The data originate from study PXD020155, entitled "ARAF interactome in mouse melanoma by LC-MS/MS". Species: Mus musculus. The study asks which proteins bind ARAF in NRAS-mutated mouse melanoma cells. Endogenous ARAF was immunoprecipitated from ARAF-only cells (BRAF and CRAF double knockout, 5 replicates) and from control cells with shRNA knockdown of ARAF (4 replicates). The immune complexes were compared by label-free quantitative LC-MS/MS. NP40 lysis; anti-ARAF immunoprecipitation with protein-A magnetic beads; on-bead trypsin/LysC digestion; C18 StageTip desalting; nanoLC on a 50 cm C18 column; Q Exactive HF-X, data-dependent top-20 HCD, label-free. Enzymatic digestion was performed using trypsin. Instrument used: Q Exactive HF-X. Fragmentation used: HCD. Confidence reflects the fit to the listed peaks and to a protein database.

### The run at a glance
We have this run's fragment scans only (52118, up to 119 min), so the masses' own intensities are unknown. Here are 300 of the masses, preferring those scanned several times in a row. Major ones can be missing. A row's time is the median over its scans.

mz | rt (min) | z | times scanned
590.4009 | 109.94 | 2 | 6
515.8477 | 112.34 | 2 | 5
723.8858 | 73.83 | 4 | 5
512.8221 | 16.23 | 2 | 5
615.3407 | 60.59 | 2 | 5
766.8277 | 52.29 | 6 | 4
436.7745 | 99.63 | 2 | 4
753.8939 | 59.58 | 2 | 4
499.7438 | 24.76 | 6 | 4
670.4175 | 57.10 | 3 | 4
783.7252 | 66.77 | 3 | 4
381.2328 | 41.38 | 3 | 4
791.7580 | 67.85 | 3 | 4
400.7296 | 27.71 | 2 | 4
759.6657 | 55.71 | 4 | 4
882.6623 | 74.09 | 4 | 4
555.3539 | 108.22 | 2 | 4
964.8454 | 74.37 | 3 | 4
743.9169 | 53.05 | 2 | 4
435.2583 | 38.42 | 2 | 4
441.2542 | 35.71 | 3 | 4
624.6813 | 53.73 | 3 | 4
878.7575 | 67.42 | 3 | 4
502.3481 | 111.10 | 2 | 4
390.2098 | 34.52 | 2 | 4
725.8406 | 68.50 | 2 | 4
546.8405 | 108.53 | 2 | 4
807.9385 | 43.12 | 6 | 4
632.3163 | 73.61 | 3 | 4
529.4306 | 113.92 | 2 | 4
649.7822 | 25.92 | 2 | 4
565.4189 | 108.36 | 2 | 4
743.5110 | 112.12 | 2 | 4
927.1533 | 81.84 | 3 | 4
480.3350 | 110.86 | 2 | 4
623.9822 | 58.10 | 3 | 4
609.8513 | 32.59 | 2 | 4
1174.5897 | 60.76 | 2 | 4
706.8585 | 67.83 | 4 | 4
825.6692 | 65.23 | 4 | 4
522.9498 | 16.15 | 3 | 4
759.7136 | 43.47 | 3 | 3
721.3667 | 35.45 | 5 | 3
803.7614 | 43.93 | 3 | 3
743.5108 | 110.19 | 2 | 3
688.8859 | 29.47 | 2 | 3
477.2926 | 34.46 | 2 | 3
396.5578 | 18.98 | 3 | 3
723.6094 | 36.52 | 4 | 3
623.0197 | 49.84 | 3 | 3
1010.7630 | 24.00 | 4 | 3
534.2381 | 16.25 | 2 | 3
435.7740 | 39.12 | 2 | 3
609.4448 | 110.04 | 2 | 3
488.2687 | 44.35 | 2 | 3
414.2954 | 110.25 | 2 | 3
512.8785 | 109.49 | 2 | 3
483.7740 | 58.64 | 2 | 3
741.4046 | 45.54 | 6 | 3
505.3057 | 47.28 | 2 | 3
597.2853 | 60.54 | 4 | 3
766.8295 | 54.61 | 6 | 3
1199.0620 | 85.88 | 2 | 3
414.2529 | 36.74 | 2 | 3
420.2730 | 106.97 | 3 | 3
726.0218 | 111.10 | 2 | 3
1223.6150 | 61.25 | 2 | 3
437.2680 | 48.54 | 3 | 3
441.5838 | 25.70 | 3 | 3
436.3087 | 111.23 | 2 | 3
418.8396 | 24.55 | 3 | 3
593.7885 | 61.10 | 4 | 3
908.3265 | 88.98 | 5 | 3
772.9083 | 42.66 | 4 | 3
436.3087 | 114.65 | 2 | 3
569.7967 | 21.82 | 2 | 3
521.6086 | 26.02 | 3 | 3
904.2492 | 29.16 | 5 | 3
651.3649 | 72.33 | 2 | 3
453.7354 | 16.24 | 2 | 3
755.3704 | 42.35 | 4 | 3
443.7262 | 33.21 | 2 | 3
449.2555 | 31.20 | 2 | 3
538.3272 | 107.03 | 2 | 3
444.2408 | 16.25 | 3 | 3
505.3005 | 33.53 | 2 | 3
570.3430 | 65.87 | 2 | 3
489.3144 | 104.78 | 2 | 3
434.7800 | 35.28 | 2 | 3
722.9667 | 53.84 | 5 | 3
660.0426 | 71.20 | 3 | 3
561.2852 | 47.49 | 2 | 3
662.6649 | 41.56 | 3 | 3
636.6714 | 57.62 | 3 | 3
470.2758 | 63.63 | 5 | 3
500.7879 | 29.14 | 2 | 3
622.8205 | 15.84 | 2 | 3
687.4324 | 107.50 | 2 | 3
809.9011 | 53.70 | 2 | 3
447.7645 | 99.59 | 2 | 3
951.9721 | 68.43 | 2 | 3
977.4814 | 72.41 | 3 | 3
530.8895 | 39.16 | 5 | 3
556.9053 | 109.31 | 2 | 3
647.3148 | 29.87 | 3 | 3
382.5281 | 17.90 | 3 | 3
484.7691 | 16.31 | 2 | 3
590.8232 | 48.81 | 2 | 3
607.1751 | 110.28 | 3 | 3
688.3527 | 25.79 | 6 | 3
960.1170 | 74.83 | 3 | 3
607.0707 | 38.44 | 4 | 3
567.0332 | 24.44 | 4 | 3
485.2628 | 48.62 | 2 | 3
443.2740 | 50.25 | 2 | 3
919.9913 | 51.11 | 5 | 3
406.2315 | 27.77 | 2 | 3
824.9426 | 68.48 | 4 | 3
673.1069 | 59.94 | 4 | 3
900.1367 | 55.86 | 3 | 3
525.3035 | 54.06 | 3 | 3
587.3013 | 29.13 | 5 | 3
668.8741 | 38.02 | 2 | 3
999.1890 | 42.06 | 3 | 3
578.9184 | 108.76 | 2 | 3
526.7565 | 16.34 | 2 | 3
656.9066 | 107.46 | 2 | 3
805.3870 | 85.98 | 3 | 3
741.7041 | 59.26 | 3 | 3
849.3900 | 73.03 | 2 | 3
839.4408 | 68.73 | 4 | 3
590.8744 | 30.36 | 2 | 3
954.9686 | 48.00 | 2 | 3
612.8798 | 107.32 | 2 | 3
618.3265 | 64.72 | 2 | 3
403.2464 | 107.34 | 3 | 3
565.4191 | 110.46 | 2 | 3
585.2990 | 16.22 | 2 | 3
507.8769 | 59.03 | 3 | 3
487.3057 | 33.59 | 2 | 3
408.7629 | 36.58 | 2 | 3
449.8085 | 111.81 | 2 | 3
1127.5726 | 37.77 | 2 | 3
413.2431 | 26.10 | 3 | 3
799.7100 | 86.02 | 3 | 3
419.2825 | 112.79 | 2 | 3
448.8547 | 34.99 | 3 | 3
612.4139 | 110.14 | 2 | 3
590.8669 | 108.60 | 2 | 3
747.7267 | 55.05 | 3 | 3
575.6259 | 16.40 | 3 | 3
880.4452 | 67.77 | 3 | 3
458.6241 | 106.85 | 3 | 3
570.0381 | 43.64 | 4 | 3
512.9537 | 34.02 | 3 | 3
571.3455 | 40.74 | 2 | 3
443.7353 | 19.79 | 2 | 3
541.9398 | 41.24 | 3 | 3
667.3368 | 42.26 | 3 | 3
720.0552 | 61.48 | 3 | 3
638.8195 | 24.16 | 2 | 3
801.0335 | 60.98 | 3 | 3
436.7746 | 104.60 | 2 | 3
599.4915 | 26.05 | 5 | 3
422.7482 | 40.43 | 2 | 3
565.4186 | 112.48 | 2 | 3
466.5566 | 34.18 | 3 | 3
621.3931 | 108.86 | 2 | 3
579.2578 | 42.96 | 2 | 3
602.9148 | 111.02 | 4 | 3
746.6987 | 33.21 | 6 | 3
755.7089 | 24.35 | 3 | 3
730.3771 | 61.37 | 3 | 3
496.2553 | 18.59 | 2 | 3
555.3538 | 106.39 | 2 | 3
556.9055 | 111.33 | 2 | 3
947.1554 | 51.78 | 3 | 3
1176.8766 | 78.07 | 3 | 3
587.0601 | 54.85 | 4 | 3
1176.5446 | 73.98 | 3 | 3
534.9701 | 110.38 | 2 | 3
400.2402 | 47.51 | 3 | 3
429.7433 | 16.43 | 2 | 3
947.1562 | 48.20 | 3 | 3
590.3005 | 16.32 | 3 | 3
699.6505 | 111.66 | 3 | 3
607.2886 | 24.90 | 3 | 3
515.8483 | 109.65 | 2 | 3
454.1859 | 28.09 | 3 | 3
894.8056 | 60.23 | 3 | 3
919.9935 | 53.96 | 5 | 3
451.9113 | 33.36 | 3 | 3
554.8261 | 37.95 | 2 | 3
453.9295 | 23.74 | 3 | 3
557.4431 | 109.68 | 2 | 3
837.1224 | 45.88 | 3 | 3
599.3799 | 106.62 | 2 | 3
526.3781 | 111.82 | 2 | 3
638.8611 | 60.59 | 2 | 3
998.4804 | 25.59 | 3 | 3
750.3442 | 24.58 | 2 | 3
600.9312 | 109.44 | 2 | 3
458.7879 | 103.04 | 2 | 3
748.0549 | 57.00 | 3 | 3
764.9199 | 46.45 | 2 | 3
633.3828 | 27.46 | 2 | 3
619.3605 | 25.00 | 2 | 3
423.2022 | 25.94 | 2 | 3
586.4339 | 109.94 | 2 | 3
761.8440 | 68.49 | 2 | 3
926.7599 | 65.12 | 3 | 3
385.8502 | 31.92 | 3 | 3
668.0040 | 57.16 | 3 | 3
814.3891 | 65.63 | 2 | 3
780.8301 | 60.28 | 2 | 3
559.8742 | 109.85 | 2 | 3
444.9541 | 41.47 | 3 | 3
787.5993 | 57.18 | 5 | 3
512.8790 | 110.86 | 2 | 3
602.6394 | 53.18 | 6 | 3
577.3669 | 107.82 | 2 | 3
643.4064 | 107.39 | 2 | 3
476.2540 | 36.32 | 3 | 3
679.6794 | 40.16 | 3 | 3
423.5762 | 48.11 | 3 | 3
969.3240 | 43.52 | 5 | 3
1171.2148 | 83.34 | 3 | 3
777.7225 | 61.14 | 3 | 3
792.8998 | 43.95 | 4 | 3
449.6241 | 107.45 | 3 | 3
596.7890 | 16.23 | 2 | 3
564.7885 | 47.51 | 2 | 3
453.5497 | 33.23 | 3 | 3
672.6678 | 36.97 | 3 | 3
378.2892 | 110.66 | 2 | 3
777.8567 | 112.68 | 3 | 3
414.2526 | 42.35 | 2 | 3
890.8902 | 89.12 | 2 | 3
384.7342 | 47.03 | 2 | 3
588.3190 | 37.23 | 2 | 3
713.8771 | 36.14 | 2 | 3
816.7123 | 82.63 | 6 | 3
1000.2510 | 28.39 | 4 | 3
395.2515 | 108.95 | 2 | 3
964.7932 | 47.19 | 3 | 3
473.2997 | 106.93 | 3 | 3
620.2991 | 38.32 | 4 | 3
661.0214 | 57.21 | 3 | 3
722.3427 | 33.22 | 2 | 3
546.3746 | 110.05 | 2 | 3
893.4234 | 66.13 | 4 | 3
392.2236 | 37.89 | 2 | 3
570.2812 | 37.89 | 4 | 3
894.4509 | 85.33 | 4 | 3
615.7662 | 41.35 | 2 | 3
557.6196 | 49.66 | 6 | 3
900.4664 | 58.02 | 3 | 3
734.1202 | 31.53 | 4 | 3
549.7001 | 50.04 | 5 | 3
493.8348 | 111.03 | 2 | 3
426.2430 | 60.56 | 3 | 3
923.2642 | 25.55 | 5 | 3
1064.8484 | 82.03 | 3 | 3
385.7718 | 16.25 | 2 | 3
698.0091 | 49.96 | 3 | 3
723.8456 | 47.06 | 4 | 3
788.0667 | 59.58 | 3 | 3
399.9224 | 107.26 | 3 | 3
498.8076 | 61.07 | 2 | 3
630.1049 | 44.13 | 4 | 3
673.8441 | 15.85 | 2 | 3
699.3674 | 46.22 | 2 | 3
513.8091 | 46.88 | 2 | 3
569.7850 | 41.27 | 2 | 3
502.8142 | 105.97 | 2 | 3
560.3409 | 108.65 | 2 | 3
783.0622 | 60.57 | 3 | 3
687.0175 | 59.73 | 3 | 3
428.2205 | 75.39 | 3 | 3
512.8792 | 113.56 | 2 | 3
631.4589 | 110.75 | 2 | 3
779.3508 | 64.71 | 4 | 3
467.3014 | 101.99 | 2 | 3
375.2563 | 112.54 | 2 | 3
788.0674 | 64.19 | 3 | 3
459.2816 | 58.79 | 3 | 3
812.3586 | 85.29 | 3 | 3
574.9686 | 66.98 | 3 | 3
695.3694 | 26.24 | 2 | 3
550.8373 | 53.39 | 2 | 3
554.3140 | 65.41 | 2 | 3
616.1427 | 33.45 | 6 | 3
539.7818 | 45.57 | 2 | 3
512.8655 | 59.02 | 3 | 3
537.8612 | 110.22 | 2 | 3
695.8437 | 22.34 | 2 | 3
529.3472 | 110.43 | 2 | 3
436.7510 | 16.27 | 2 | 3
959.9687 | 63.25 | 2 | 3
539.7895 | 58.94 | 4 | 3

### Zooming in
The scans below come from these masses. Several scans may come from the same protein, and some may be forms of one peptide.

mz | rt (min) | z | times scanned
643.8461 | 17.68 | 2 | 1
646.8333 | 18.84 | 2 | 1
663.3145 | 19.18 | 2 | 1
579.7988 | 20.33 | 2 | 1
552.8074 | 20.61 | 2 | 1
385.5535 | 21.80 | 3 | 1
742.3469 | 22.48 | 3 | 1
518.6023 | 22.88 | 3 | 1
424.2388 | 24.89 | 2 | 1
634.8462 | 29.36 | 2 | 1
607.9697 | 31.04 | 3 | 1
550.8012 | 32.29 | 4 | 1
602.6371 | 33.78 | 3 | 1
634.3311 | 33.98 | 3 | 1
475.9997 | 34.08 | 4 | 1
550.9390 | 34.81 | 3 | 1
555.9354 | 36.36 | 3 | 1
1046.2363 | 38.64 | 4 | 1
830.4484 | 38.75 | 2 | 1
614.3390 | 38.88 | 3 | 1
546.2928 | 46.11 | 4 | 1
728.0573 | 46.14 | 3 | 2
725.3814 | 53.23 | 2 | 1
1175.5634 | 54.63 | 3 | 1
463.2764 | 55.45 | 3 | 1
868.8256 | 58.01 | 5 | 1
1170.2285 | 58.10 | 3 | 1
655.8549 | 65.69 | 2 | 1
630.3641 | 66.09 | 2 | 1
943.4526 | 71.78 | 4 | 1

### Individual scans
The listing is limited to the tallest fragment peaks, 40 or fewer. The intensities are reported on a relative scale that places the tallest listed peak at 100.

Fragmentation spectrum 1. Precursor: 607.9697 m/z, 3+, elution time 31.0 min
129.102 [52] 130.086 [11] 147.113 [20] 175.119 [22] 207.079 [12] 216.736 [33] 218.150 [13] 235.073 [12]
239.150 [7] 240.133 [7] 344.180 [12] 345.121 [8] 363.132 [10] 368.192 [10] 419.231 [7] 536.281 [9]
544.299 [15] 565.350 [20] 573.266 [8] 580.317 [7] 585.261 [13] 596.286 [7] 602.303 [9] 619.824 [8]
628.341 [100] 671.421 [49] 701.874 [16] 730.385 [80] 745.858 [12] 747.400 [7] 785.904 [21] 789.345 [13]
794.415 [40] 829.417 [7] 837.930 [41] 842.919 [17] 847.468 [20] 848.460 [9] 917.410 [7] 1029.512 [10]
Leading candidate: M(+15.99)SQGFPSERDPSALKR, probability 90%
From: Eukaryotic translation initiation factor 4 gamma 3 (Eif4g3, Q80XI3)
Annotated peaks: 175.119 = y1, 207.079 = a2, 235.073 = b2, 345.121 = b3-H2O, 363.132 = b3, 585.261 = internal PSERD, 619.824 = y11-NH3 2+, 628.341 = y11 2+, 671.421 = y6, 701.874 = y12 2+, 730.385 = y13 2+, 785.904 = y14-NH3 2+, 794.415 = y14 2+, 829.417 = y15-NH3 2+, 837.930 = y15 2+

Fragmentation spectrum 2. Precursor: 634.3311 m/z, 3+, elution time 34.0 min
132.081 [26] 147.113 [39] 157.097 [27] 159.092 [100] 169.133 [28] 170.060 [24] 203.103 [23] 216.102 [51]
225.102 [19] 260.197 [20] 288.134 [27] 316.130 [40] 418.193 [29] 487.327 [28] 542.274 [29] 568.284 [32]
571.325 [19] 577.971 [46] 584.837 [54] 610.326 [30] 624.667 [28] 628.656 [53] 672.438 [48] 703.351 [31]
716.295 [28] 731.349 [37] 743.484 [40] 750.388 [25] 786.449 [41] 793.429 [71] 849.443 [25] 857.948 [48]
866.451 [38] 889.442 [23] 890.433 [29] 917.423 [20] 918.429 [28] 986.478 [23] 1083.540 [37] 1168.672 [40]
Leading candidate: WESSKDPAEQAGKGVALK, probability 90%
From: Eukaryotic translation initiation factor 4 gamma 3 (Eif4g3, Q80XI3)
Annotated peaks: 147.113 = y1, 157.097 = internal GV, 159.092 = imm W, 260.197 = y2, 288.134 = a2, 316.130 = b2, 418.193 = internal SSKD, 487.327 = y5, 584.837 = y12 2+, 628.656 = prec-NH3 3+, 672.438 = y7, 716.295 = b6-NH3, 743.484 = y8, 793.429 = y16 2+, 849.443 = y17-NH3 2+, 857.948 = y17 2+, 1168.672 = y12

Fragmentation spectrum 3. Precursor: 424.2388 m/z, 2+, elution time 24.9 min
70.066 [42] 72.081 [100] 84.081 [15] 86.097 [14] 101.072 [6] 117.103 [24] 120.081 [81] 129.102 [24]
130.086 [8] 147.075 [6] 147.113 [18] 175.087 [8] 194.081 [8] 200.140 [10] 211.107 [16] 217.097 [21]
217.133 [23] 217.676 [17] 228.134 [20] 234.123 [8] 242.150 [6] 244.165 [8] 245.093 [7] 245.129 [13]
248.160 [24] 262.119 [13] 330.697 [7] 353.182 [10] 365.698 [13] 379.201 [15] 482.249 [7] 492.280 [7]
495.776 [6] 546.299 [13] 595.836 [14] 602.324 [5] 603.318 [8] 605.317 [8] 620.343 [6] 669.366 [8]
Leading candidate: VQQLMTK, probability 98%
From: Eukaryotic translation initiation factor 4 gamma 3 (Eif4g3, Q80XI3)
Annotated peaks: 72.081 = imm V, 84.081 = imm K-NH3, 86.097 = imm L/I, 101.072 = imm Q, 129.102 = y1-H2O, 130.086 = y1-NH3, 147.113 = y1, 200.140 = a2, 211.107 = b2-NH3, 228.134 = b2, 248.160 = y2, 365.698 = y6-H2O 2+, 379.201 = y3, 492.280 = y4, 603.318 = y5-NH3, 620.343 = y5

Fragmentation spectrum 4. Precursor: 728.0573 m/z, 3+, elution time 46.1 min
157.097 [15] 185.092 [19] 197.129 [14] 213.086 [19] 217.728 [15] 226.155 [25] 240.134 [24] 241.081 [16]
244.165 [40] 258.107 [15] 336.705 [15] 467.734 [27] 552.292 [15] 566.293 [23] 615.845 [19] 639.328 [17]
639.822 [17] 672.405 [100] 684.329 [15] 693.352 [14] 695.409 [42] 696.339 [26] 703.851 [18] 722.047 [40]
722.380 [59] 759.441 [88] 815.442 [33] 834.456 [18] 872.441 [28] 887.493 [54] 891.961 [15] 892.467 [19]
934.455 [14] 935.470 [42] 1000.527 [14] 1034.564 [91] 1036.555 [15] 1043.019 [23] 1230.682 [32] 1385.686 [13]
Leading candidate: QEEKPKPDPVFQSPSTVLR, probability 90%
From: Eukaryotic translation initiation factor 4 gamma 3 (Eif4g3, Q80XI3)
Annotated peaks: 157.097 = internal SP-CO, 185.092 = internal SP, 197.129 = internal PV, 213.086 = internal PD, 226.155 = internal KP, 241.081 = b2-NH3, 258.107 = b2, 336.705 = y6 2+, 467.734 = b8-H2O 2+, 566.293 = b10-NH3 2+, 615.845 = y11 2+, 639.328 = b11-H2O 2+, 639.822 = b11-NH3 2+, 672.405 = y6, 684.329 = internal PDPVFQ, 703.851 = b12-NH3 2+, 722.047 = prec-H2O 3+, 722.380 = prec-NH3 3+, 759.441 = y7, 834.456 = y15 2+, 887.493 = y8, 934.455 = b8-H2O, 1034.564 = y9, 1230.682 = y11

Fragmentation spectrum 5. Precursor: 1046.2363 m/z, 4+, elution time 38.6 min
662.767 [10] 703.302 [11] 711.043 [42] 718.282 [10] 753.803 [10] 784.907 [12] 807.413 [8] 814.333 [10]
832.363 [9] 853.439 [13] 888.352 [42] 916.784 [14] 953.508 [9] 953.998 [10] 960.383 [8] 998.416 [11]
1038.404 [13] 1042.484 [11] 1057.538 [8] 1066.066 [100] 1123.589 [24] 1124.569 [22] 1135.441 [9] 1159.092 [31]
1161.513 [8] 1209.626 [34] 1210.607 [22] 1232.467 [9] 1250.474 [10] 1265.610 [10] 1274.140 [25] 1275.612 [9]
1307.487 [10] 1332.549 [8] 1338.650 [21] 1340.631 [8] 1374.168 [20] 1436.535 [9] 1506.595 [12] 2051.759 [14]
Leading candidate: EMQDKAESESDGQAEETADPQSLHSGRSPAPVQTATTAPK, probability 90%
From: Eukaryotic translation initiation factor 4 gamma 3 (Eif4g3, Q80XI3)
Annotated peaks: 703.302 = b6, 711.043 = y21 3+, 718.282 = b13 2+, 753.803 = b14 2+, 784.907 = y16 2+, 814.333 = b7-H2O, 832.363 = b7, 853.439 = y17 2+, 953.508 = y19 2+, 960.383 = b18-NH3 2+, 1057.538 = y21-NH3 2+, 1066.066 = y21 2+, 1123.589 = y22 2+, 1135.441 = b10, 1159.092 = y23 2+, 1209.626 = y24 2+, 1232.467 = b11-H2O, 1250.474 = b11, 1265.610 = y25-NH3 2+, 1274.140 = y25 2+, 1307.487 = b12, 1338.650 = y26 2+, 1374.168 = y27 2+, 1506.595 = b14, 2051.759 = b19

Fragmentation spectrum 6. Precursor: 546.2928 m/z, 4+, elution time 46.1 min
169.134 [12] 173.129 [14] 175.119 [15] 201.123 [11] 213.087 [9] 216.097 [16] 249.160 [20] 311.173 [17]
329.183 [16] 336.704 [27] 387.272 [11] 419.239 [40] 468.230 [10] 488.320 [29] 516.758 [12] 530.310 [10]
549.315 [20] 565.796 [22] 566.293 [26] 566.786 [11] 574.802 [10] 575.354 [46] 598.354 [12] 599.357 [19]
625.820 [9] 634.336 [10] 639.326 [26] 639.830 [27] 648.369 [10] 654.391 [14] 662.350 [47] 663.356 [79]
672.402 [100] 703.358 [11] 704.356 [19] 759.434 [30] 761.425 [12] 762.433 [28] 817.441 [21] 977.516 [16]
Same neutral mass as scan 4, at another charge and at about the same time. Shared peaks include scan 4's y6, y6 2+ and y7.
Leading candidate: QEEKPKPDPVFQSPSTVLR, probability 90%
From: Eukaryotic translation initiation factor 4 gamma 3 (Eif4g3, Q80XI3)
Annotated peaks: 173.129 = internal TV-CO, 175.119 = y1, 201.123 = internal TV, 213.087 = internal PD, 216.097 = internal QS, 336.704 = y6 2+, 387.272 = y3, 468.230 = b8-NH3 2+, 488.320 = y4, 516.758 = b9-NH3 2+, 565.796 = b10-H2O 2+, 566.293 = b10-NH3 2+, 574.802 = b10 2+, 575.354 = y5, 639.326 = b11-H2O 2+, 639.830 = b11-NH3 2+, 654.391 = y6-H2O, 672.402 = y6, 703.358 = b12-H2O 2+, 759.434 = y7

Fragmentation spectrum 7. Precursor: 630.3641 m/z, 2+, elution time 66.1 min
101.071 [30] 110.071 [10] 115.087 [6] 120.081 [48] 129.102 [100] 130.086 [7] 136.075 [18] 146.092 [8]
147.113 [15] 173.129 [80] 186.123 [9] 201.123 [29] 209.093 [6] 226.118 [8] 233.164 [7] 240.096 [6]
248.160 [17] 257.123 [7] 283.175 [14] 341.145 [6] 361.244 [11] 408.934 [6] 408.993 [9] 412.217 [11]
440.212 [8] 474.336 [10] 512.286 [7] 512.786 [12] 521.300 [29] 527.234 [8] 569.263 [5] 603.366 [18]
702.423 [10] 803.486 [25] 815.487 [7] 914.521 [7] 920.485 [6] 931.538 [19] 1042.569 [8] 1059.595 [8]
Leading candidate: SLQQTVELLTK, probability 99%
From: Mediator of RNA polymerase II transcription subunit 20 (Med20, Q9R0X0)
Annotated peaks: 101.071 = imm Q, 129.102 = y1-H2O, 130.086 = y1-NH3, 147.113 = y1, 173.129 = a2, 201.123 = b2, 248.160 = y2, 257.123 = internal QQ, 361.244 = y3, 440.212 = b4-NH3, 474.336 = y4, 521.300 = y9-H2O 2+, 603.366 = y5, 803.486 = y7, 914.521 = y8-NH3, 931.538 = y8, 1042.569 = y9-NH3, 1059.595 = y9

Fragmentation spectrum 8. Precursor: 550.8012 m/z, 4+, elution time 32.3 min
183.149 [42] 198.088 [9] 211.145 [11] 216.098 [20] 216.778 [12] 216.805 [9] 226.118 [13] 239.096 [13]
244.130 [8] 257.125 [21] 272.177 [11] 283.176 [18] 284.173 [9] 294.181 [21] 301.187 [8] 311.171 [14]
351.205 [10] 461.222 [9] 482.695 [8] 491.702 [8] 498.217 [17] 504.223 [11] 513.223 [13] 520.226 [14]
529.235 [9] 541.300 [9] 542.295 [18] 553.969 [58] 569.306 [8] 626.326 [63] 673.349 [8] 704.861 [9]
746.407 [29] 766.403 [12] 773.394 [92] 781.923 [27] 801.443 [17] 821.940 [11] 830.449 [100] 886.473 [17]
Leading candidate: SDKPIPAGTARPNTFLRGSSK, probability 60%
From: Eukaryotic translation initiation factor 4 gamma 3 (Eif4g3, Q80XI3), if the peptide is right
Annotated peaks: 226.118 = internal PAG, 541.300 = b5, 553.969 = y16 3+, 746.407 = y14 2+, 766.403 = b8, 781.923 = y15 2+, 821.940 = y16-NH3 2+, 830.449 = y16 2+
Another precursor seems to contribute: GGTLFGGEVHK, 2+, precursor 551.29. Ions: 216.098 = b3, 284.173 = y2, 569.306 = y5, 626.326 = y6, 773.394 = y7, 886.473 = y8

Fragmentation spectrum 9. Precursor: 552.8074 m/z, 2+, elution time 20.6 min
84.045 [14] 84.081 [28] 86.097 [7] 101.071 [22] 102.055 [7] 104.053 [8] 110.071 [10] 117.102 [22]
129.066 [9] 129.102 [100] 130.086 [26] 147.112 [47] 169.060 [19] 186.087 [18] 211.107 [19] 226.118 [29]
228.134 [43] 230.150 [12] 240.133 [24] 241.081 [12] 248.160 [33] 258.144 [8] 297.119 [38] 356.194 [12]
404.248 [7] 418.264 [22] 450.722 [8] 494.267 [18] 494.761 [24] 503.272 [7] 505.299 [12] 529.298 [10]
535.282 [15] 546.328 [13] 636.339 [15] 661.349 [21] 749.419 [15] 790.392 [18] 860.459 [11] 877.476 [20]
Compared with scan 3, the neutral mass is about 257.14 Da heavier. Shared peaks include that scan's b2 and y1. Moved by the same mass: that scan's y2 to 505.299 (y4 here), y3 to 636.339 (y5 here), y4 to 749.419 (y6 here), y5 to 877.476 (y7 here).
Leading candidate: VQQLMTKEK, probability 99%
From: Eukaryotic translation initiation factor 4 gamma 3 (Eif4g3, Q80XI3)
Annotated peaks: 84.045 = imm E-H2O, 84.081 = imm K-NH3, 86.097 = imm L/I, 101.071 = imm Q, 102.055 = imm E, 104.053 = imm M, 129.102 = y1-H2O, 130.086 = y1-NH3, 147.112 = y1, 211.107 = b2-NH3, 228.134 = b2, 258.144 = y2-H2O, 356.194 = b3, 404.248 = y3, 494.267 = y8-H2O 2+, 494.761 = y8-NH3 2+, 503.272 = y8 2+, 505.299 = y4, 636.339 = y5, 749.419 = y6, 860.459 = y7-NH3, 877.476 = y7

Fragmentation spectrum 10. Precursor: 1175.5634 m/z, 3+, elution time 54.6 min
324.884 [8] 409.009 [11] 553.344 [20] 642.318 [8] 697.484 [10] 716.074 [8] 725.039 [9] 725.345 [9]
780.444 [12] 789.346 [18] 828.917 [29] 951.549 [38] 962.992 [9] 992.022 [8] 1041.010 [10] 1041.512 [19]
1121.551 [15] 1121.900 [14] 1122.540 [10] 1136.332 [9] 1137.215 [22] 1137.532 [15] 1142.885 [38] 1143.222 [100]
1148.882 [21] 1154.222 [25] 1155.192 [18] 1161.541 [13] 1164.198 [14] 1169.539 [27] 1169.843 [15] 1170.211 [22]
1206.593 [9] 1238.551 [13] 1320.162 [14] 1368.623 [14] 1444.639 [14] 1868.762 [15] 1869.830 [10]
Leading candidate: KEQAGQM(+15.99)PETAAGEPTPEPPRTSS(+79.97)PTSLPPLAR, probability 55%
From: Eukaryotic translation initiation factor 4 gamma 3 (Eif4g3, Q80XI3), if the peptide is right
Annotated peaks: 553.344 = y5, 642.318 = b6, 789.346 = b7, 828.917 = y15 2+, 951.549 = y9, 992.022 = y19-H3PO4 2+, 1041.010 = y19 2+, 1041.512 = y19 2+ 13C, 1142.885 = prec-H3PO4 3+, 1143.222 = prec-H3PO4 3+ 13C, 1154.222 = prec-CH4SO 3+, 1169.539 = prec-H2O 3+, 1238.551 = b24-H3PO4 2+, 1320.162 = y25 2+, 1444.639 = b14

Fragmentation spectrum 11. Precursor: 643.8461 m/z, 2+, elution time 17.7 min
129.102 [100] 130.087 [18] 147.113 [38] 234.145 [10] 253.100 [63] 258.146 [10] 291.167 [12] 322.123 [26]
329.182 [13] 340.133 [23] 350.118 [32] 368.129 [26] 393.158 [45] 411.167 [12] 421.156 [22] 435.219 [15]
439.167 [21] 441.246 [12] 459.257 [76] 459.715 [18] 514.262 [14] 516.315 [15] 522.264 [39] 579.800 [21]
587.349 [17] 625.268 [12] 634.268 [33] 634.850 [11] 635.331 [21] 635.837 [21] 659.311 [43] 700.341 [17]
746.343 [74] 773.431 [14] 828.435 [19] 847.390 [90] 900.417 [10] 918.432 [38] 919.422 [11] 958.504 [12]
Leading candidate: KAENAWKPSQK, probability 99%
From: Eukaryotic translation initiation factor 4 gamma 3 (Eif4g3, Q80XI3)
Annotated peaks: 129.102 = y1-H2O, 130.087 = y1-NH3, 147.113 = y1, 258.146 = y2-NH3, 329.182 = b3, 441.246 = y4-H2O, 459.257 = y4, 514.262 = b5, 579.800 = y10 2+, 587.349 = y5, 635.331 = prec-NH3 2+, 635.837 = prec-NH3 2+ 13C, 700.341 = b6, 773.431 = y6, 828.435 = b7, 958.504 = y8

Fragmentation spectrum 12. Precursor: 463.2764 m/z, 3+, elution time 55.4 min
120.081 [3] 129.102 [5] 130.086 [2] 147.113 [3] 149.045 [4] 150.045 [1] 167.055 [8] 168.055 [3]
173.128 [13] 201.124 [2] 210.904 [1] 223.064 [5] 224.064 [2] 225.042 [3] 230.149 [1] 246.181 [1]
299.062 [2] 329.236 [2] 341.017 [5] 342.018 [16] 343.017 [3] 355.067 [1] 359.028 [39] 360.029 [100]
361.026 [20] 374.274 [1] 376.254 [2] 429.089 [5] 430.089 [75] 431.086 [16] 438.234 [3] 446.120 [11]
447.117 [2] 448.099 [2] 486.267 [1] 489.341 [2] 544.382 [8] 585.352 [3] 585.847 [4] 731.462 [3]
Relative to scan 7, this peptide measures about 128.09 Da heavier. Recurring here: scan 7's b2 and y1. Shifted by that mass: scan 7's y2 to 376.254 (y3 here), y3 to 489.341 (y4 here), y5 to 731.462 (y6 here).
Leading candidate: SLQQTVELLTKK, probability 90%
From: Mediator of RNA polymerase II transcription subunit 20 (Med20, Q9R0X0)
Annotated peaks: 129.102 = y1-H2O, 130.086 = y1-NH3, 147.113 = y1, 173.128 = a2, 201.124 = b2, 376.254 = y3, 489.341 = y4, 585.352 = y10-H2O 2+, 585.847 = y10-NH3 2+, 731.462 = y6

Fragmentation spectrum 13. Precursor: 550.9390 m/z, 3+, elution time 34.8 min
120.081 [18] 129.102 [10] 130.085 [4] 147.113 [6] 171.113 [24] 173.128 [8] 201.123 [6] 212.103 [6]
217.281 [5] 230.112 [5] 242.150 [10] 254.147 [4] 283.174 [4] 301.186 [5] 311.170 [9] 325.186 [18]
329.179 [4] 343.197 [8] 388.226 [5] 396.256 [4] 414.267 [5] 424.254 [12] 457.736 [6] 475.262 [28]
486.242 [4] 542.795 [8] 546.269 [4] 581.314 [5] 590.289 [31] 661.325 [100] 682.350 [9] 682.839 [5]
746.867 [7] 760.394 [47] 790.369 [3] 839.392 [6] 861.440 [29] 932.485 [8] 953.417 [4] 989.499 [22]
Leading candidate: ASESDALRSSASSLNR, probability 60%
From: Eukaryotic translation initiation factor 4 gamma 3 (Eif4g3, Q80XI3), if the peptide is right
Annotated peaks: 581.314 = y11 2+, 682.350 = y13 2+, 746.867 = y14 2+
Another precursor seems to contribute: LGATVADSGVGR, 2+, precursor 551.80. Ions: 171.113 = b2, 242.150 = b3, 343.197 = b4, 475.262 = y5, 590.289 = y6, 661.325 = y7, 760.394 = y8, 861.440 = y9, 932.485 = y10, 989.499 = y11

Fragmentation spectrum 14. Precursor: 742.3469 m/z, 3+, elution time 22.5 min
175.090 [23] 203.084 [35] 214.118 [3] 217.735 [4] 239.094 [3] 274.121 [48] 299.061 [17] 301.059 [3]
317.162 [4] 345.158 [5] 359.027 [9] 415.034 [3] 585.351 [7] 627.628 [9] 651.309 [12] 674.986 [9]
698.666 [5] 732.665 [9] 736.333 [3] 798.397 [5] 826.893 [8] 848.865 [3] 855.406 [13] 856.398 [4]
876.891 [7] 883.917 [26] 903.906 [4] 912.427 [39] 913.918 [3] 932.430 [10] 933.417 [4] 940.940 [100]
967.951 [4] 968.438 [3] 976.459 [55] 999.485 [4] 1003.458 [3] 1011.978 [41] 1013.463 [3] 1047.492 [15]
Leading candidate: MAAAGGGGGGGRYYGGGNEGGRAPK, probability 90%
From: Heterogeneous nuclear ribonucleoprotein L (Hnrnpl, Q8R081)
Annotated peaks: 175.090 = a2, 203.084 = b2, 214.118 = internal AAA, 274.121 = b3, 317.162 = a4, 345.158 = b4, 585.351 = y6, 651.309 = y22 3+, 674.986 = y23 3+, 698.666 = y24 3+, 736.333 = prec-H2O 3+, 826.893 = y17 2+, 855.406 = y18 2+, 883.917 = y19 2+, 903.906 = y20-NH3 2+, 912.427 = y20 2+, 932.430 = y21-NH3 2+, 940.940 = y21 2+, 967.951 = y22-NH3 2+, 976.459 = y22 2+, 999.485 = y11, 1003.458 = y23-NH3 2+, 1011.978 = y23 2+, 1047.492 = y24 2+

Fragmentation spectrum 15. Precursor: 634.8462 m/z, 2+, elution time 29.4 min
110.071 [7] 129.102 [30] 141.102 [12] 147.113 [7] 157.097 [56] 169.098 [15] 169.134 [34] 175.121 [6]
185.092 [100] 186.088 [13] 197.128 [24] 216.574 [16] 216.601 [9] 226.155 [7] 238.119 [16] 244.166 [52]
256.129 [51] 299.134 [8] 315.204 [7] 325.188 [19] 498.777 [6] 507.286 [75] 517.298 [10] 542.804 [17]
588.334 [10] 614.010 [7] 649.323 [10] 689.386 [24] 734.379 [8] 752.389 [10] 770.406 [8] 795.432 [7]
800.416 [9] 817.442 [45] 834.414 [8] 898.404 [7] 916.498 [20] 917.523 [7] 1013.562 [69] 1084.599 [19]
Leading candidate: SPAPVQTATTAPK, probability 99%
From: Eukaryotic translation initiation factor 4 gamma 3 (Eif4g3, Q80XI3)
Annotated peaks: 129.102 = y1-H2O, 141.102 = internal PA-CO, 147.113 = y1, 157.097 = a2, 169.098 = internal PA, 169.134 = internal PV-CO, 185.092 = b2, 197.128 = internal PV, 226.155 = y2-H2O, 238.119 = b3-H2O, 244.166 = y2, 256.129 = b3, 315.204 = y3, 325.188 = internal PVQ, 498.777 = y10-NH3 2+, 507.286 = y10 2+, 517.298 = y5, 542.804 = y11 2+, 588.334 = y6, 689.386 = y7, 734.379 = b8-H2O, 752.389 = b8, 800.416 = y8-NH3, 817.442 = y8, 1013.562 = y10, 1084.599 = y11

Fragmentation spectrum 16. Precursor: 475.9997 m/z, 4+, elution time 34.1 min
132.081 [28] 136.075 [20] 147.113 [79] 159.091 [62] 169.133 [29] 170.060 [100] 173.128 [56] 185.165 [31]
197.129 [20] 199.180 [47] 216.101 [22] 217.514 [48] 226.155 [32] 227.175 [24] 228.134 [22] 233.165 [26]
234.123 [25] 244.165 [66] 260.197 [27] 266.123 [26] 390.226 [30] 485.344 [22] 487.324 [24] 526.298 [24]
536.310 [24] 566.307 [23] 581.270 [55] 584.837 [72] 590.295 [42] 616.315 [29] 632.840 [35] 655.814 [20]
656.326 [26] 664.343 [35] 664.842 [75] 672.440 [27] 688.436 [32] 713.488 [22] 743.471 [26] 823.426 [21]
Same neutral mass as scan 2, at another charge and at about the same time. Shared peaks include that scan's y1, y2, y5, y7, y8 and y12 2+.
Leading candidate: WESSKDPAEQAGKGVALK, probability 90%
From: Eukaryotic translation initiation factor 4 gamma 3 (Eif4g3, Q80XI3)
Annotated peaks: 147.113 = y1, 159.091 = imm W, 228.134 = internal GVA, 244.165 = y5 2+, 260.197 = y2, 390.226 = y12 3+, 487.324 = y5, 536.310 = y11 2+, 584.837 = y12 2+, 672.440 = y7, 743.471 = y8

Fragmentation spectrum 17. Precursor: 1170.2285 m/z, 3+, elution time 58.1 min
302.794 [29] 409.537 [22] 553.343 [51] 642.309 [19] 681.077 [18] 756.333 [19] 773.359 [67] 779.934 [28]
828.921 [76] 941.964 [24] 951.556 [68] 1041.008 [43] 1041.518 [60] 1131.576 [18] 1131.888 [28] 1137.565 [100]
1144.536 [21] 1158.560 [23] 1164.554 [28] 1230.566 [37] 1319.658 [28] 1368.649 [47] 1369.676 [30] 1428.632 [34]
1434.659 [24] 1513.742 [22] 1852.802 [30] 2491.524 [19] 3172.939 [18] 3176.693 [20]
Leading candidate: KEQAGQMPETAAGEPTPEPPRTSS(+79.97)PTSLPPLAR, probability 55%
From: Eukaryotic translation initiation factor 4 gamma 3 (Eif4g3, Q80XI3), if the peptide is right
Annotated peaks: 553.343 = y5, 642.309 = b6, 756.333 = b7-NH3, 773.359 = b7, 779.934 = y15-H3PO4 2+, 828.921 = y15 2+, 941.964 = y17 2+, 951.556 = y9, 1041.008 = y19 2+, 1041.518 = y19 2+ 13C, 1137.565 = prec-H3PO4 3+, 1164.554 = prec-NH3 3+, 1230.566 = b24-H3PO4 2+, 1319.658 = y26-H3PO4 2+, 1368.649 = y26 2+, 1428.632 = b14, 1852.802 = b18

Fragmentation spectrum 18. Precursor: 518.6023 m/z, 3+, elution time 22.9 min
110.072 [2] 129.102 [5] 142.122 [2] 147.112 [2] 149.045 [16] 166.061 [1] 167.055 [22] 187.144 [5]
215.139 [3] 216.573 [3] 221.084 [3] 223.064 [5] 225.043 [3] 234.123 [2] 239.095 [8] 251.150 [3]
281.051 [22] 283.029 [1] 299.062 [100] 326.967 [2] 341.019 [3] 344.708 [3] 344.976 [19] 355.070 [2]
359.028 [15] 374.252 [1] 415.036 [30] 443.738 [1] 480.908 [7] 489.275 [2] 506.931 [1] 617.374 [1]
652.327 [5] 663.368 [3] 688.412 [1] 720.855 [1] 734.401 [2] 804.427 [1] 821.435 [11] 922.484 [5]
Leading candidate: LHDELEEAKDKAR, probability 90%
From: Eukaryotic translation initiation factor 4 gamma 3 (Eif4g3, Q80XI3)
Annotated peaks: 110.072 = imm H, 251.150 = b2, 344.708 = y6 2+, 374.252 = y3, 480.908 = y12 3+, 489.275 = y4, 617.374 = y5, 652.327 = y11 2+, 688.412 = y6, 720.855 = y12 2+
Another precursor seems to contribute: ITSASSQTLK, 2+, precursor 518.29. Ions: 147.112 = y1, 215.139 = b2, 663.368 = y6, 734.401 = y7, 821.435 = y8, 922.484 = y9

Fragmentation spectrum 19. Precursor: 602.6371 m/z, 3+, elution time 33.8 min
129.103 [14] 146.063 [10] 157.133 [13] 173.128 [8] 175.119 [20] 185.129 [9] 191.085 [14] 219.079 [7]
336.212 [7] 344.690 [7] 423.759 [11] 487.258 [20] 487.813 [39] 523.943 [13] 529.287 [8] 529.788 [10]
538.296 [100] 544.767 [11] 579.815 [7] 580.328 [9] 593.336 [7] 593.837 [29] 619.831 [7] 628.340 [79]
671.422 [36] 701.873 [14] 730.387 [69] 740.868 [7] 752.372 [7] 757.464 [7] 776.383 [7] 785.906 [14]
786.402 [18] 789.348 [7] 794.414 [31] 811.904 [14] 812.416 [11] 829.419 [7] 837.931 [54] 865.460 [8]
Compared with scan 1, the neutral mass is about 16.00 Da lighter. The peaks in common include scan 1's y1, y6, y11 2+, y12 2+, y13 2+, y14 2+ and y15 2+. Moved by the same mass: scan 1's b2 to 219.079.
Leading candidate: MSQGFPSERDPSALKR, probability 99%
From: Eukaryotic translation initiation factor 4 gamma 3 (Eif4g3, Q80XI3)
Annotated peaks: 157.133 = internal AL-CO, 175.119 = y1, 185.129 = internal AL, 191.085 = a2, 219.079 = b2, 336.212 = y6 2+, 487.258 = y13 3+, 579.815 = y10 2+, 619.831 = y11-NH3 2+, 628.340 = y11 2+, 671.422 = y6, 701.873 = y12 2+, 730.387 = y13 2+, 785.906 = y14-NH3 2+, 786.402 = y14-NH3 2+ 13C, 794.414 = y14 2+, 829.419 = y15-NH3 2+, 837.931 = y15 2+

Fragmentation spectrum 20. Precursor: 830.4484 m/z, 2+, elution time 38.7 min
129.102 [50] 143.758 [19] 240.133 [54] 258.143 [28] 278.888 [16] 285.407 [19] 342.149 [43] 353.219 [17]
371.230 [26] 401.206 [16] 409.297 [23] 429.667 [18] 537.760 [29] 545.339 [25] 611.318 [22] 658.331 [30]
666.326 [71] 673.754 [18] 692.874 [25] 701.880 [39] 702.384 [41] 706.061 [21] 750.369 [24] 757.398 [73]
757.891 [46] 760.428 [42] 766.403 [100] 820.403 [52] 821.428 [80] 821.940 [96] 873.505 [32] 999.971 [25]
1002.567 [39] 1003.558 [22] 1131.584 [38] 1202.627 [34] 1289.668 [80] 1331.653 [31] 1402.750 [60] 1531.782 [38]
Leading candidate: KELSAEELSQRLEK, probability 99%
From: Eukaryotic translation initiation factor 4 gamma 3 (Eif4g3, Q80XI3)
Annotated peaks: 129.102 = y1-H2O, 240.133 = b2-H2O, 258.143 = b2, 353.219 = b3-H2O, 371.230 = b3, 545.339 = y4, 658.331 = b6, 692.874 = b12 2+, 701.880 = y12 2+, 702.384 = y12 2+ 13C, 757.398 = b13 2+, 757.891 = y13-NH3 2+, 760.428 = y6, 766.403 = y13 2+, 821.428 = prec-H2O 2+, 821.940 = prec-NH3 2+, 873.505 = y7, 1002.567 = y8, 1131.584 = y9, 1202.627 = y10, 1289.668 = y11, 1402.750 = y12, 1531.782 = y13

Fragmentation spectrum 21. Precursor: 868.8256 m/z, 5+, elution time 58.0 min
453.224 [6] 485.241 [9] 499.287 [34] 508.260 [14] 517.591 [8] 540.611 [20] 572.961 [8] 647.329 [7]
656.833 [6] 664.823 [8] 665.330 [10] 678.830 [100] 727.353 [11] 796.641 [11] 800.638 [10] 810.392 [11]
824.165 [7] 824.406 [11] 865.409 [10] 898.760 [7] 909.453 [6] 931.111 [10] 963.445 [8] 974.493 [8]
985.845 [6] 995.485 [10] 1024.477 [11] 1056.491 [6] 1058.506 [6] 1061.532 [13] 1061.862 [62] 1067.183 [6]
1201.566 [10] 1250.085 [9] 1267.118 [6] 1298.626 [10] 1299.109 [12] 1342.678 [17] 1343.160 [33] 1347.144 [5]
Leading candidate: RGPSRYGPQYGHPPPPPPPPDYGPHADSPVLM(+15.99)VYGLDQSK, probability 90%
From: Heterogeneous nuclear ribonucleoprotein L (Hnrnpl, Q8R081)
Annotated peaks: 485.241 = b13 3+, 517.591 = b14 3+, 647.329 = y6, 678.830 = b12 2+, 727.353 = b13 2+, 810.392 = y7, 824.406 = b15 2+, 865.409 = prec-NH3 5+, 909.453 = y8, 963.445 = b27 3+, 995.485 = y28 3+, 1056.491 = y9, 1058.506 = b20-NH3 2+, 1201.566 = y22 2+, 1250.085 = y23 2+, 1298.626 = y24 2+, 1343.160 = b25-NH3 2+, 1347.144 = y25 2+

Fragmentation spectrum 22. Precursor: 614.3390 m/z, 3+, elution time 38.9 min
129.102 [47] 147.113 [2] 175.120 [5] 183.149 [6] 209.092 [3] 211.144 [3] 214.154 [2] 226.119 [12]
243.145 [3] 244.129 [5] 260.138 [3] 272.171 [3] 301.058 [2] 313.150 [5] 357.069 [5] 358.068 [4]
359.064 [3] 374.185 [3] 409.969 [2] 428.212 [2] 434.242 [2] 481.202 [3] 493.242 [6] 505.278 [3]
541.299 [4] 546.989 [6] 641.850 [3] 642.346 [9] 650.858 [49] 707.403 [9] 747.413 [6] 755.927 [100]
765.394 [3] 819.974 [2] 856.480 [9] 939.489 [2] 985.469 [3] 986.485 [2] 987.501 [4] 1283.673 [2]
Leading candidate: SDKPIPAGTARPNTFLR, probability 90%
From: Eukaryotic translation initiation factor 4 gamma 3 (Eif4g3, Q80XI3)
Annotated peaks: 175.120 = y1, 183.149 = internal PI-CO, 211.144 = internal PI, 226.119 = internal PAG, 244.129 = internal DK, 313.150 = b3-H2O, 428.212 = b4, 541.299 = b5, 546.989 = y15 3+, 641.850 = y12-H2O 2+, 642.346 = y12-NH3 2+, 650.858 = y12 2+, 707.403 = y13 2+, 747.413 = y6, 755.927 = y14 2+, 819.974 = y15 2+, 1283.673 = y12-NH3

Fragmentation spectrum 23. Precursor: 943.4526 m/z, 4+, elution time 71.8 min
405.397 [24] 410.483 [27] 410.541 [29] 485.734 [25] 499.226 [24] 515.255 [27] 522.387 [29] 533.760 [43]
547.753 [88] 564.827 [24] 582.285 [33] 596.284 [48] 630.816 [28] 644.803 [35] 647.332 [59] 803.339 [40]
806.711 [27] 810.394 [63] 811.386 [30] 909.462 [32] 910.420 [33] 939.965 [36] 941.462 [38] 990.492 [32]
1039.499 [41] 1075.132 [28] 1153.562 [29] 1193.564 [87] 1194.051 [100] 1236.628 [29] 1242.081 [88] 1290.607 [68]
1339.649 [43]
Relative to scan 21, this peptide measures about 569.31 Da lighter. The peaks in common include scan 21's y6, y7 and y8.
Leading candidate: YGPQYGHPPPPPPPPDYGPHADSPVLMVYGLDQSK, probability 90%
From: Heterogeneous nuclear ribonucleoprotein L (Hnrnpl, Q8R081)
Annotated peaks: 499.226 = b9 2+, 547.753 = b10 2+, 596.284 = b11 2+, 644.803 = b12 2+, 647.332 = y6, 803.339 = b7, 810.394 = y7, 909.462 = y8, 1193.564 = y22 2+, 1242.081 = y23 2+, 1290.607 = y24 2+

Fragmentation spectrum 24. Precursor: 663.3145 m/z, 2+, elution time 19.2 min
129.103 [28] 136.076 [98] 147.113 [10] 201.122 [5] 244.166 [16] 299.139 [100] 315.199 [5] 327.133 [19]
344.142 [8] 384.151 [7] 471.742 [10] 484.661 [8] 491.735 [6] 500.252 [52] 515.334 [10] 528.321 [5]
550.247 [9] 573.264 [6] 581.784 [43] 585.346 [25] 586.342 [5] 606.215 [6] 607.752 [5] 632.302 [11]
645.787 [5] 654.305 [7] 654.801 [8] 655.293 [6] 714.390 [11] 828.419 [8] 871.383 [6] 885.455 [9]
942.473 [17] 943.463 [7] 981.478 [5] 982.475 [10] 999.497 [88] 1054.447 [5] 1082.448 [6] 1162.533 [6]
Leading candidate: YYGGGNEGGRAPK, probability 99%
From: Heterogeneous nuclear ribonucleoprotein L (Hnrnpl, Q8R081)
Annotated peaks: 129.103 = y1-H2O, 136.076 = imm Y, 147.113 = y1, 244.166 = y2, 299.139 = a2, 315.199 = y3, 327.133 = b2, 384.151 = b3, 471.742 = y10 2+, 491.735 = y11-NH3 2+, 500.252 = y11 2+, 528.321 = y5, 573.264 = y12-NH3 2+, 581.784 = y12 2+, 585.346 = y6, 654.305 = prec-H2O 2+, 654.801 = prec-NH3 2+, 714.390 = y7, 885.455 = y9, 942.473 = y10, 981.478 = y11-H2O, 982.475 = y11-NH3, 999.497 = y11

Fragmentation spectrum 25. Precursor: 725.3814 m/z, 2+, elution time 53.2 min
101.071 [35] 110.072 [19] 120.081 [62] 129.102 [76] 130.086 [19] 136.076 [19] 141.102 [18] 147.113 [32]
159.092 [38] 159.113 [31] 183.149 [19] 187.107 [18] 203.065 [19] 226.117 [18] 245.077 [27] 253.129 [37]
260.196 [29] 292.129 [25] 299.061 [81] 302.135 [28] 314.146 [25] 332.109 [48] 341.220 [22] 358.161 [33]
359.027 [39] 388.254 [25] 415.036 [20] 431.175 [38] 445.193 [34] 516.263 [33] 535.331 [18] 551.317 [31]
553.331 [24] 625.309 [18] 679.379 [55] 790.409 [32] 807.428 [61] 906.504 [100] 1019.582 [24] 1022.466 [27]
Leading candidate: VSDEIVQQYQIK, probability 99%
From: Mediator of RNA polymerase II transcription subunit 13 (Med13, Q5SWW4)
Annotated peaks: 101.071 = imm Q, 129.102 = y1-H2O, 130.086 = y1-NH3, 136.076 = imm Y, 147.113 = y1, 159.113 = a2, 187.107 = b2, 203.065 = internal SD, 245.077 = internal DE, 260.196 = y2, 292.129 = internal QY, 302.135 = b3, 332.109 = internal SDE, 341.220 = internal IVQ, 358.161 = internal DEI, 388.254 = y3, 431.175 = b4, 445.193 = internal SDEI, 551.317 = y4, 625.309 = b6-H2O, 679.379 = y5, 790.409 = y6-NH3, 807.428 = y6, 906.504 = y7, 1019.582 = y8

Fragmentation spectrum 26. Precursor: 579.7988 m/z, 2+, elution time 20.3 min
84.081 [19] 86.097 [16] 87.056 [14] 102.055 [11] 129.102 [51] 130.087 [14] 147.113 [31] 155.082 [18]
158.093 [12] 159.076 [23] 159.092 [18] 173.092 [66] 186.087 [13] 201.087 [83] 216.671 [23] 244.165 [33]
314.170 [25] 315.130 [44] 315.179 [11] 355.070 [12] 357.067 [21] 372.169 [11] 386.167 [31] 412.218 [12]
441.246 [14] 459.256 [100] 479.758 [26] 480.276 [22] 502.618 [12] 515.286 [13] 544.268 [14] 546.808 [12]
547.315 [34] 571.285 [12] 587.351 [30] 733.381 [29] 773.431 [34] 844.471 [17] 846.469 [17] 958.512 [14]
Against scan 11, this peptide measures about 128.09 Da lighter. Shared peaks include scan 11's y1, y4, y5, y6 and y8. Moved by the same mass: that scan's b3 to 201.087 (b2 here), b5 to 386.167 (b4 here).
Leading candidate: AENAWKPSQK, probability 99%
From: Eukaryotic translation initiation factor 4 gamma 3 (Eif4g3, Q80XI3)
Annotated peaks: 84.081 = imm K-NH3, 87.056 = imm N, 102.055 = imm E, 129.102 = y1-H2O, 130.087 = y1-NH3, 147.113 = y1, 158.093 = internal NA-CO, 159.092 = imm W, 173.092 = a2, 186.087 = internal NA, 201.087 = b2, 315.130 = b3, 315.179 = internal WK, 372.169 = internal NAW, 386.167 = b4, 441.246 = y4-H2O, 459.256 = y4, 479.758 = y8 2+, 571.285 = prec-NH3 2+, 587.351 = y5, 773.431 = y6, 844.471 = y7, 958.512 = y8

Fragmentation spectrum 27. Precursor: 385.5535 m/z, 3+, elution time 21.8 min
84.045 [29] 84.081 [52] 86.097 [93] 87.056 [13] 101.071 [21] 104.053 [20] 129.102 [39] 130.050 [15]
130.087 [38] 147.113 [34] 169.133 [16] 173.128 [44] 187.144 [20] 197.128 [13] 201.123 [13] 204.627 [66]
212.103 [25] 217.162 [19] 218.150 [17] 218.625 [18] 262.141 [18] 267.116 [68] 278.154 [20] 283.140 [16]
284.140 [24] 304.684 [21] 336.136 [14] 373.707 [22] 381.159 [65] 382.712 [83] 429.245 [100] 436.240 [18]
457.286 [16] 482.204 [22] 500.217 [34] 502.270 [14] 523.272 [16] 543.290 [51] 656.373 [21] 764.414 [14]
Leading candidate: ARAHSIQIMK, probability 99%
From: Large ribosomal subunit protein eL20 (Rpl18a, P62717)
Annotated peaks: 84.045 = imm Q-NH3, 84.081 = imm K-NH3, 86.097 = imm L/I, 101.071 = imm Q, 104.053 = imm M, 129.102 = y1-H2O, 130.087 = y1-NH3, 147.113 = y1, 218.625 = b4 2+, 262.141 = b5 2+, 278.154 = y2, 373.707 = b7-H2O 2+, 382.712 = b7 2+, 436.240 = b4, 502.270 = y4-NH3, 523.272 = b5, 764.414 = b7

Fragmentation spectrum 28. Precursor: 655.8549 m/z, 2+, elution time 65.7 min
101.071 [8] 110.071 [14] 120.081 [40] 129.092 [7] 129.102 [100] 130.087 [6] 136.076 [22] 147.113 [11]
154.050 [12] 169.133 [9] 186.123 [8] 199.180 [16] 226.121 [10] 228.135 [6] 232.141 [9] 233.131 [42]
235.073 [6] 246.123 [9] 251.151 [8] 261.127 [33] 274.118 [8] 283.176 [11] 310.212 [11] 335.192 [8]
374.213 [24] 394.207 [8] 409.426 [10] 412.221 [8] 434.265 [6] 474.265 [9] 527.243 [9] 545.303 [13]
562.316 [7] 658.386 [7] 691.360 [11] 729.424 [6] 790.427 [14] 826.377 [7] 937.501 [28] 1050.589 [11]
Leading candidate: M(+15.99)LLFVEQVTSK, probability 99%
From: La ribonucleoprotein 4 (Larp4, A0A2R8W6Y5)
Annotated peaks: 101.071 = imm Q, 120.081 = imm F, 129.102 = y1-H2O, 130.087 = y1-NH3, 147.113 = y1, 228.135 = internal QV, 233.131 = a2, 261.127 = b2, 310.212 = b3-CH4SO, 335.192 = y3, 374.213 = b3, 434.265 = y4, 545.303 = y5-NH3, 562.316 = y5, 691.360 = y6, 790.427 = y7, 937.501 = y8, 1050.589 = y9

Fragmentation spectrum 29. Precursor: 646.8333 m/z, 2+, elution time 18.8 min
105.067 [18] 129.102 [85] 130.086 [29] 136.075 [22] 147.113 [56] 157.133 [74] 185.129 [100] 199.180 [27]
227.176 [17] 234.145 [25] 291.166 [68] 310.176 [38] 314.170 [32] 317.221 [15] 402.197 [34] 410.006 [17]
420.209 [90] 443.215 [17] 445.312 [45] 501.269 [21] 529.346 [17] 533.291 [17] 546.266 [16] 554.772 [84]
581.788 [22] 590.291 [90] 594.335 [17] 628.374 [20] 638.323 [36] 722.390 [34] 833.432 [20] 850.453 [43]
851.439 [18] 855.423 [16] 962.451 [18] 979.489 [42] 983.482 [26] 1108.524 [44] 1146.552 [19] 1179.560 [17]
Leading candidate: LAEEQQRQYK, probability 99%
From: Nucleolar transcription factor 1 (Ubtf, P25976)
Annotated peaks: 129.102 = y1-H2O, 130.086 = y1-NH3, 136.075 = imm Y, 147.113 = y1, 157.133 = a2, 185.129 = b2, 310.176 = y2, 314.170 = b3, 443.215 = b4, 546.266 = y8-NH3 2+, 554.772 = y8 2+, 581.788 = y9-NH3 2+, 590.291 = y9 2+, 594.335 = y4, 638.323 = prec-NH3 2+, 722.390 = y5, 833.432 = y6-NH3, 850.453 = y6, 855.423 = b7, 962.451 = y7-NH3, 979.489 = y7, 983.482 = b8, 1108.524 = y8, 1146.552 = b9, 1179.560 = y9

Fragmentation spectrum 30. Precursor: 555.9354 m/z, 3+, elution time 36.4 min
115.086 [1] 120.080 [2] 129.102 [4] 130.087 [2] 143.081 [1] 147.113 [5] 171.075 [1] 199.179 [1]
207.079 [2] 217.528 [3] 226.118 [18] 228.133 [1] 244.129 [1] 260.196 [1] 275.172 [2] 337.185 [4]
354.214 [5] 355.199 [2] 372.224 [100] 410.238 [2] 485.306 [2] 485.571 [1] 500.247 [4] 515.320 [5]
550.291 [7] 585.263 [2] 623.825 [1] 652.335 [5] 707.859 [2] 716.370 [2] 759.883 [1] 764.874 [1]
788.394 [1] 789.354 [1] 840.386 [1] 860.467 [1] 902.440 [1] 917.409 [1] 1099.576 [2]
Compared with scan 1, the neutral mass is about 156.10 Da lighter. Moved by the same mass, divided by the ion's charge: that scan's y6 to 515.320 (y5 here), y11 2+ to 550.291 (y10 2+ here), y12 2+ to 623.825 (y11 2+ here), y13 2+ to 652.335 (y12 2+ here), y14 2+ to 716.370 (y13 2+ here).
Leading candidate: M(+15.99)SQGFPSERDPSALK, probability 99%
From: Eukaryotic translation initiation factor 4 gamma 3 (Eif4g3, Q80XI3)
Annotated peaks: 120.080 = imm F, 129.102 = y1-H2O, 130.087 = y1-NH3, 147.113 = y1, 171.075 = b2-CH4SO, 207.079 = a2, 260.196 = y2, 515.320 = y5, 550.291 = y10 2+, 623.825 = y11 2+, 652.335 = y12 2+, 707.859 = y13-NH3 2+, 716.370 = y13 2+, 759.883 = y14 2+, 1099.576 = y10

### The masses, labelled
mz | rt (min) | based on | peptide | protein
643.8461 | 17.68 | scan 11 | KAENAWKPSQK | Eif4g3
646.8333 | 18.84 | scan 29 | LAEEQQRQYK | Ubtf
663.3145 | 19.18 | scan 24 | YYGGGNEGGRAPK | Hnrnpl
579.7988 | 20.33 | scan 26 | AENAWKPSQK | Eif4g3
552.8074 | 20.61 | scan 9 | VQQLMTKEK | Eif4g3
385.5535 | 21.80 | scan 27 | ARAHSIQIMK | Rpl18a
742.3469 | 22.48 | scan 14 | MAAAGGGGGGGRYYGGGNEGGRAPK | Hnrnpl
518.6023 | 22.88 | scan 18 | LHDELEEAKDKAR | Eif4g3
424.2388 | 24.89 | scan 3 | VQQLMTK | Eif4g3
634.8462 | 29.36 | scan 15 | SPAPVQTATTAPK | Eif4g3
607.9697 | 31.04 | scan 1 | M(+15.99)SQGFPSERDPSALKR | Eif4g3
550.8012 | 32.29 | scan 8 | SDKPIPAGTARPNTFLRGSSK (uncertain) | Eif4g3, if the peptide is right
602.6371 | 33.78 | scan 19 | MSQGFPSERDPSALKR | Eif4g3
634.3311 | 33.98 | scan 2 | WESSKDPAEQAGKGVALK | Eif4g3
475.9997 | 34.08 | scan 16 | WESSKDPAEQAGKGVALK | Eif4g3
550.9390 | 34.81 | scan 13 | ASESDALRSSASSLNR (uncertain) | Eif4g3, if the peptide is right
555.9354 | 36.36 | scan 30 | M(+15.99)SQGFPSERDPSALK | Eif4g3
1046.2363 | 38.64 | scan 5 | EMQDKAESESDGQAEETADPQSLHSGRSPAPVQTATTAPK | Eif4g3
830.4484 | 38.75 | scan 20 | KELSAEELSQRLEK | Eif4g3
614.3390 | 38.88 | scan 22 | SDKPIPAGTARPNTFLR | Eif4g3
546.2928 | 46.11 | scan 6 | QEEKPKPDPVFQSPSTVLR | Eif4g3
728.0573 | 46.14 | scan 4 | QEEKPKPDPVFQSPSTVLR | Eif4g3
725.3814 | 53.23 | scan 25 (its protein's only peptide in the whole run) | VSDEIVQQYQIK | Med13 (rests on one peptide)
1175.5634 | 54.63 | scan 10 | KEQAGQM(+15.99)PETAAGEPTPEPPRTSS(+79.97)PTSLPPLAR (uncertain) | Eif4g3, if the peptide is right
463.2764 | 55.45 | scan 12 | SLQQTVELLTKK | Med20
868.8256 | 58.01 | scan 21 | RGPSRYGPQYGHPPPPPPPPDYGPHADSPVLM(+15.99)VYGLDQSK | Hnrnpl
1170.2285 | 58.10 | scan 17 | KEQAGQMPETAAGEPTPEPPRTSS(+79.97)PTSLPPLAR (uncertain) | Eif4g3, if the peptide is right
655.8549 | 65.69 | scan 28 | M(+15.99)LLFVEQVTSK | Larp4
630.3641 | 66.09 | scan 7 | SLQQTVELLTK | Med20
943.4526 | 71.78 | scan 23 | YGPQYGHPPPPPPPPDYGPHADSPVLMVYGLDQSK | Hnrnpl

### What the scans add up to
- Scans 1, 2, 3, 4, 5, 6, 9, 11, 15, 16, 18, 19, 20, 22, 26 and 30: 13 peptides of Eukaryotic translation initiation factor 4 gamma 3 (Eif4g3, Q80XI3). These scans cover residues 218-236, 463-502, 543-558, 723-733, 869-881, 1009-1017, 1132-1148, 1413-1426 and 1543-1560 of its 1579 residues. Scans 8, 10, 13 and 17 may belong here too.
- Scans 7 and 12: 2 peptides of Mediator of RNA polymerase II transcription subunit 20 (Med20, Q9R0X0). These scans cover residues 16-27 of its 212 residues.
- Scans 14, 21, 23 and 24: 4 peptides of Heterogeneous nuclear ribonucleoprotein L (Hnrnpl, Q8R081). These scans cover residues 35-59 and 351-390 of its 586 residues.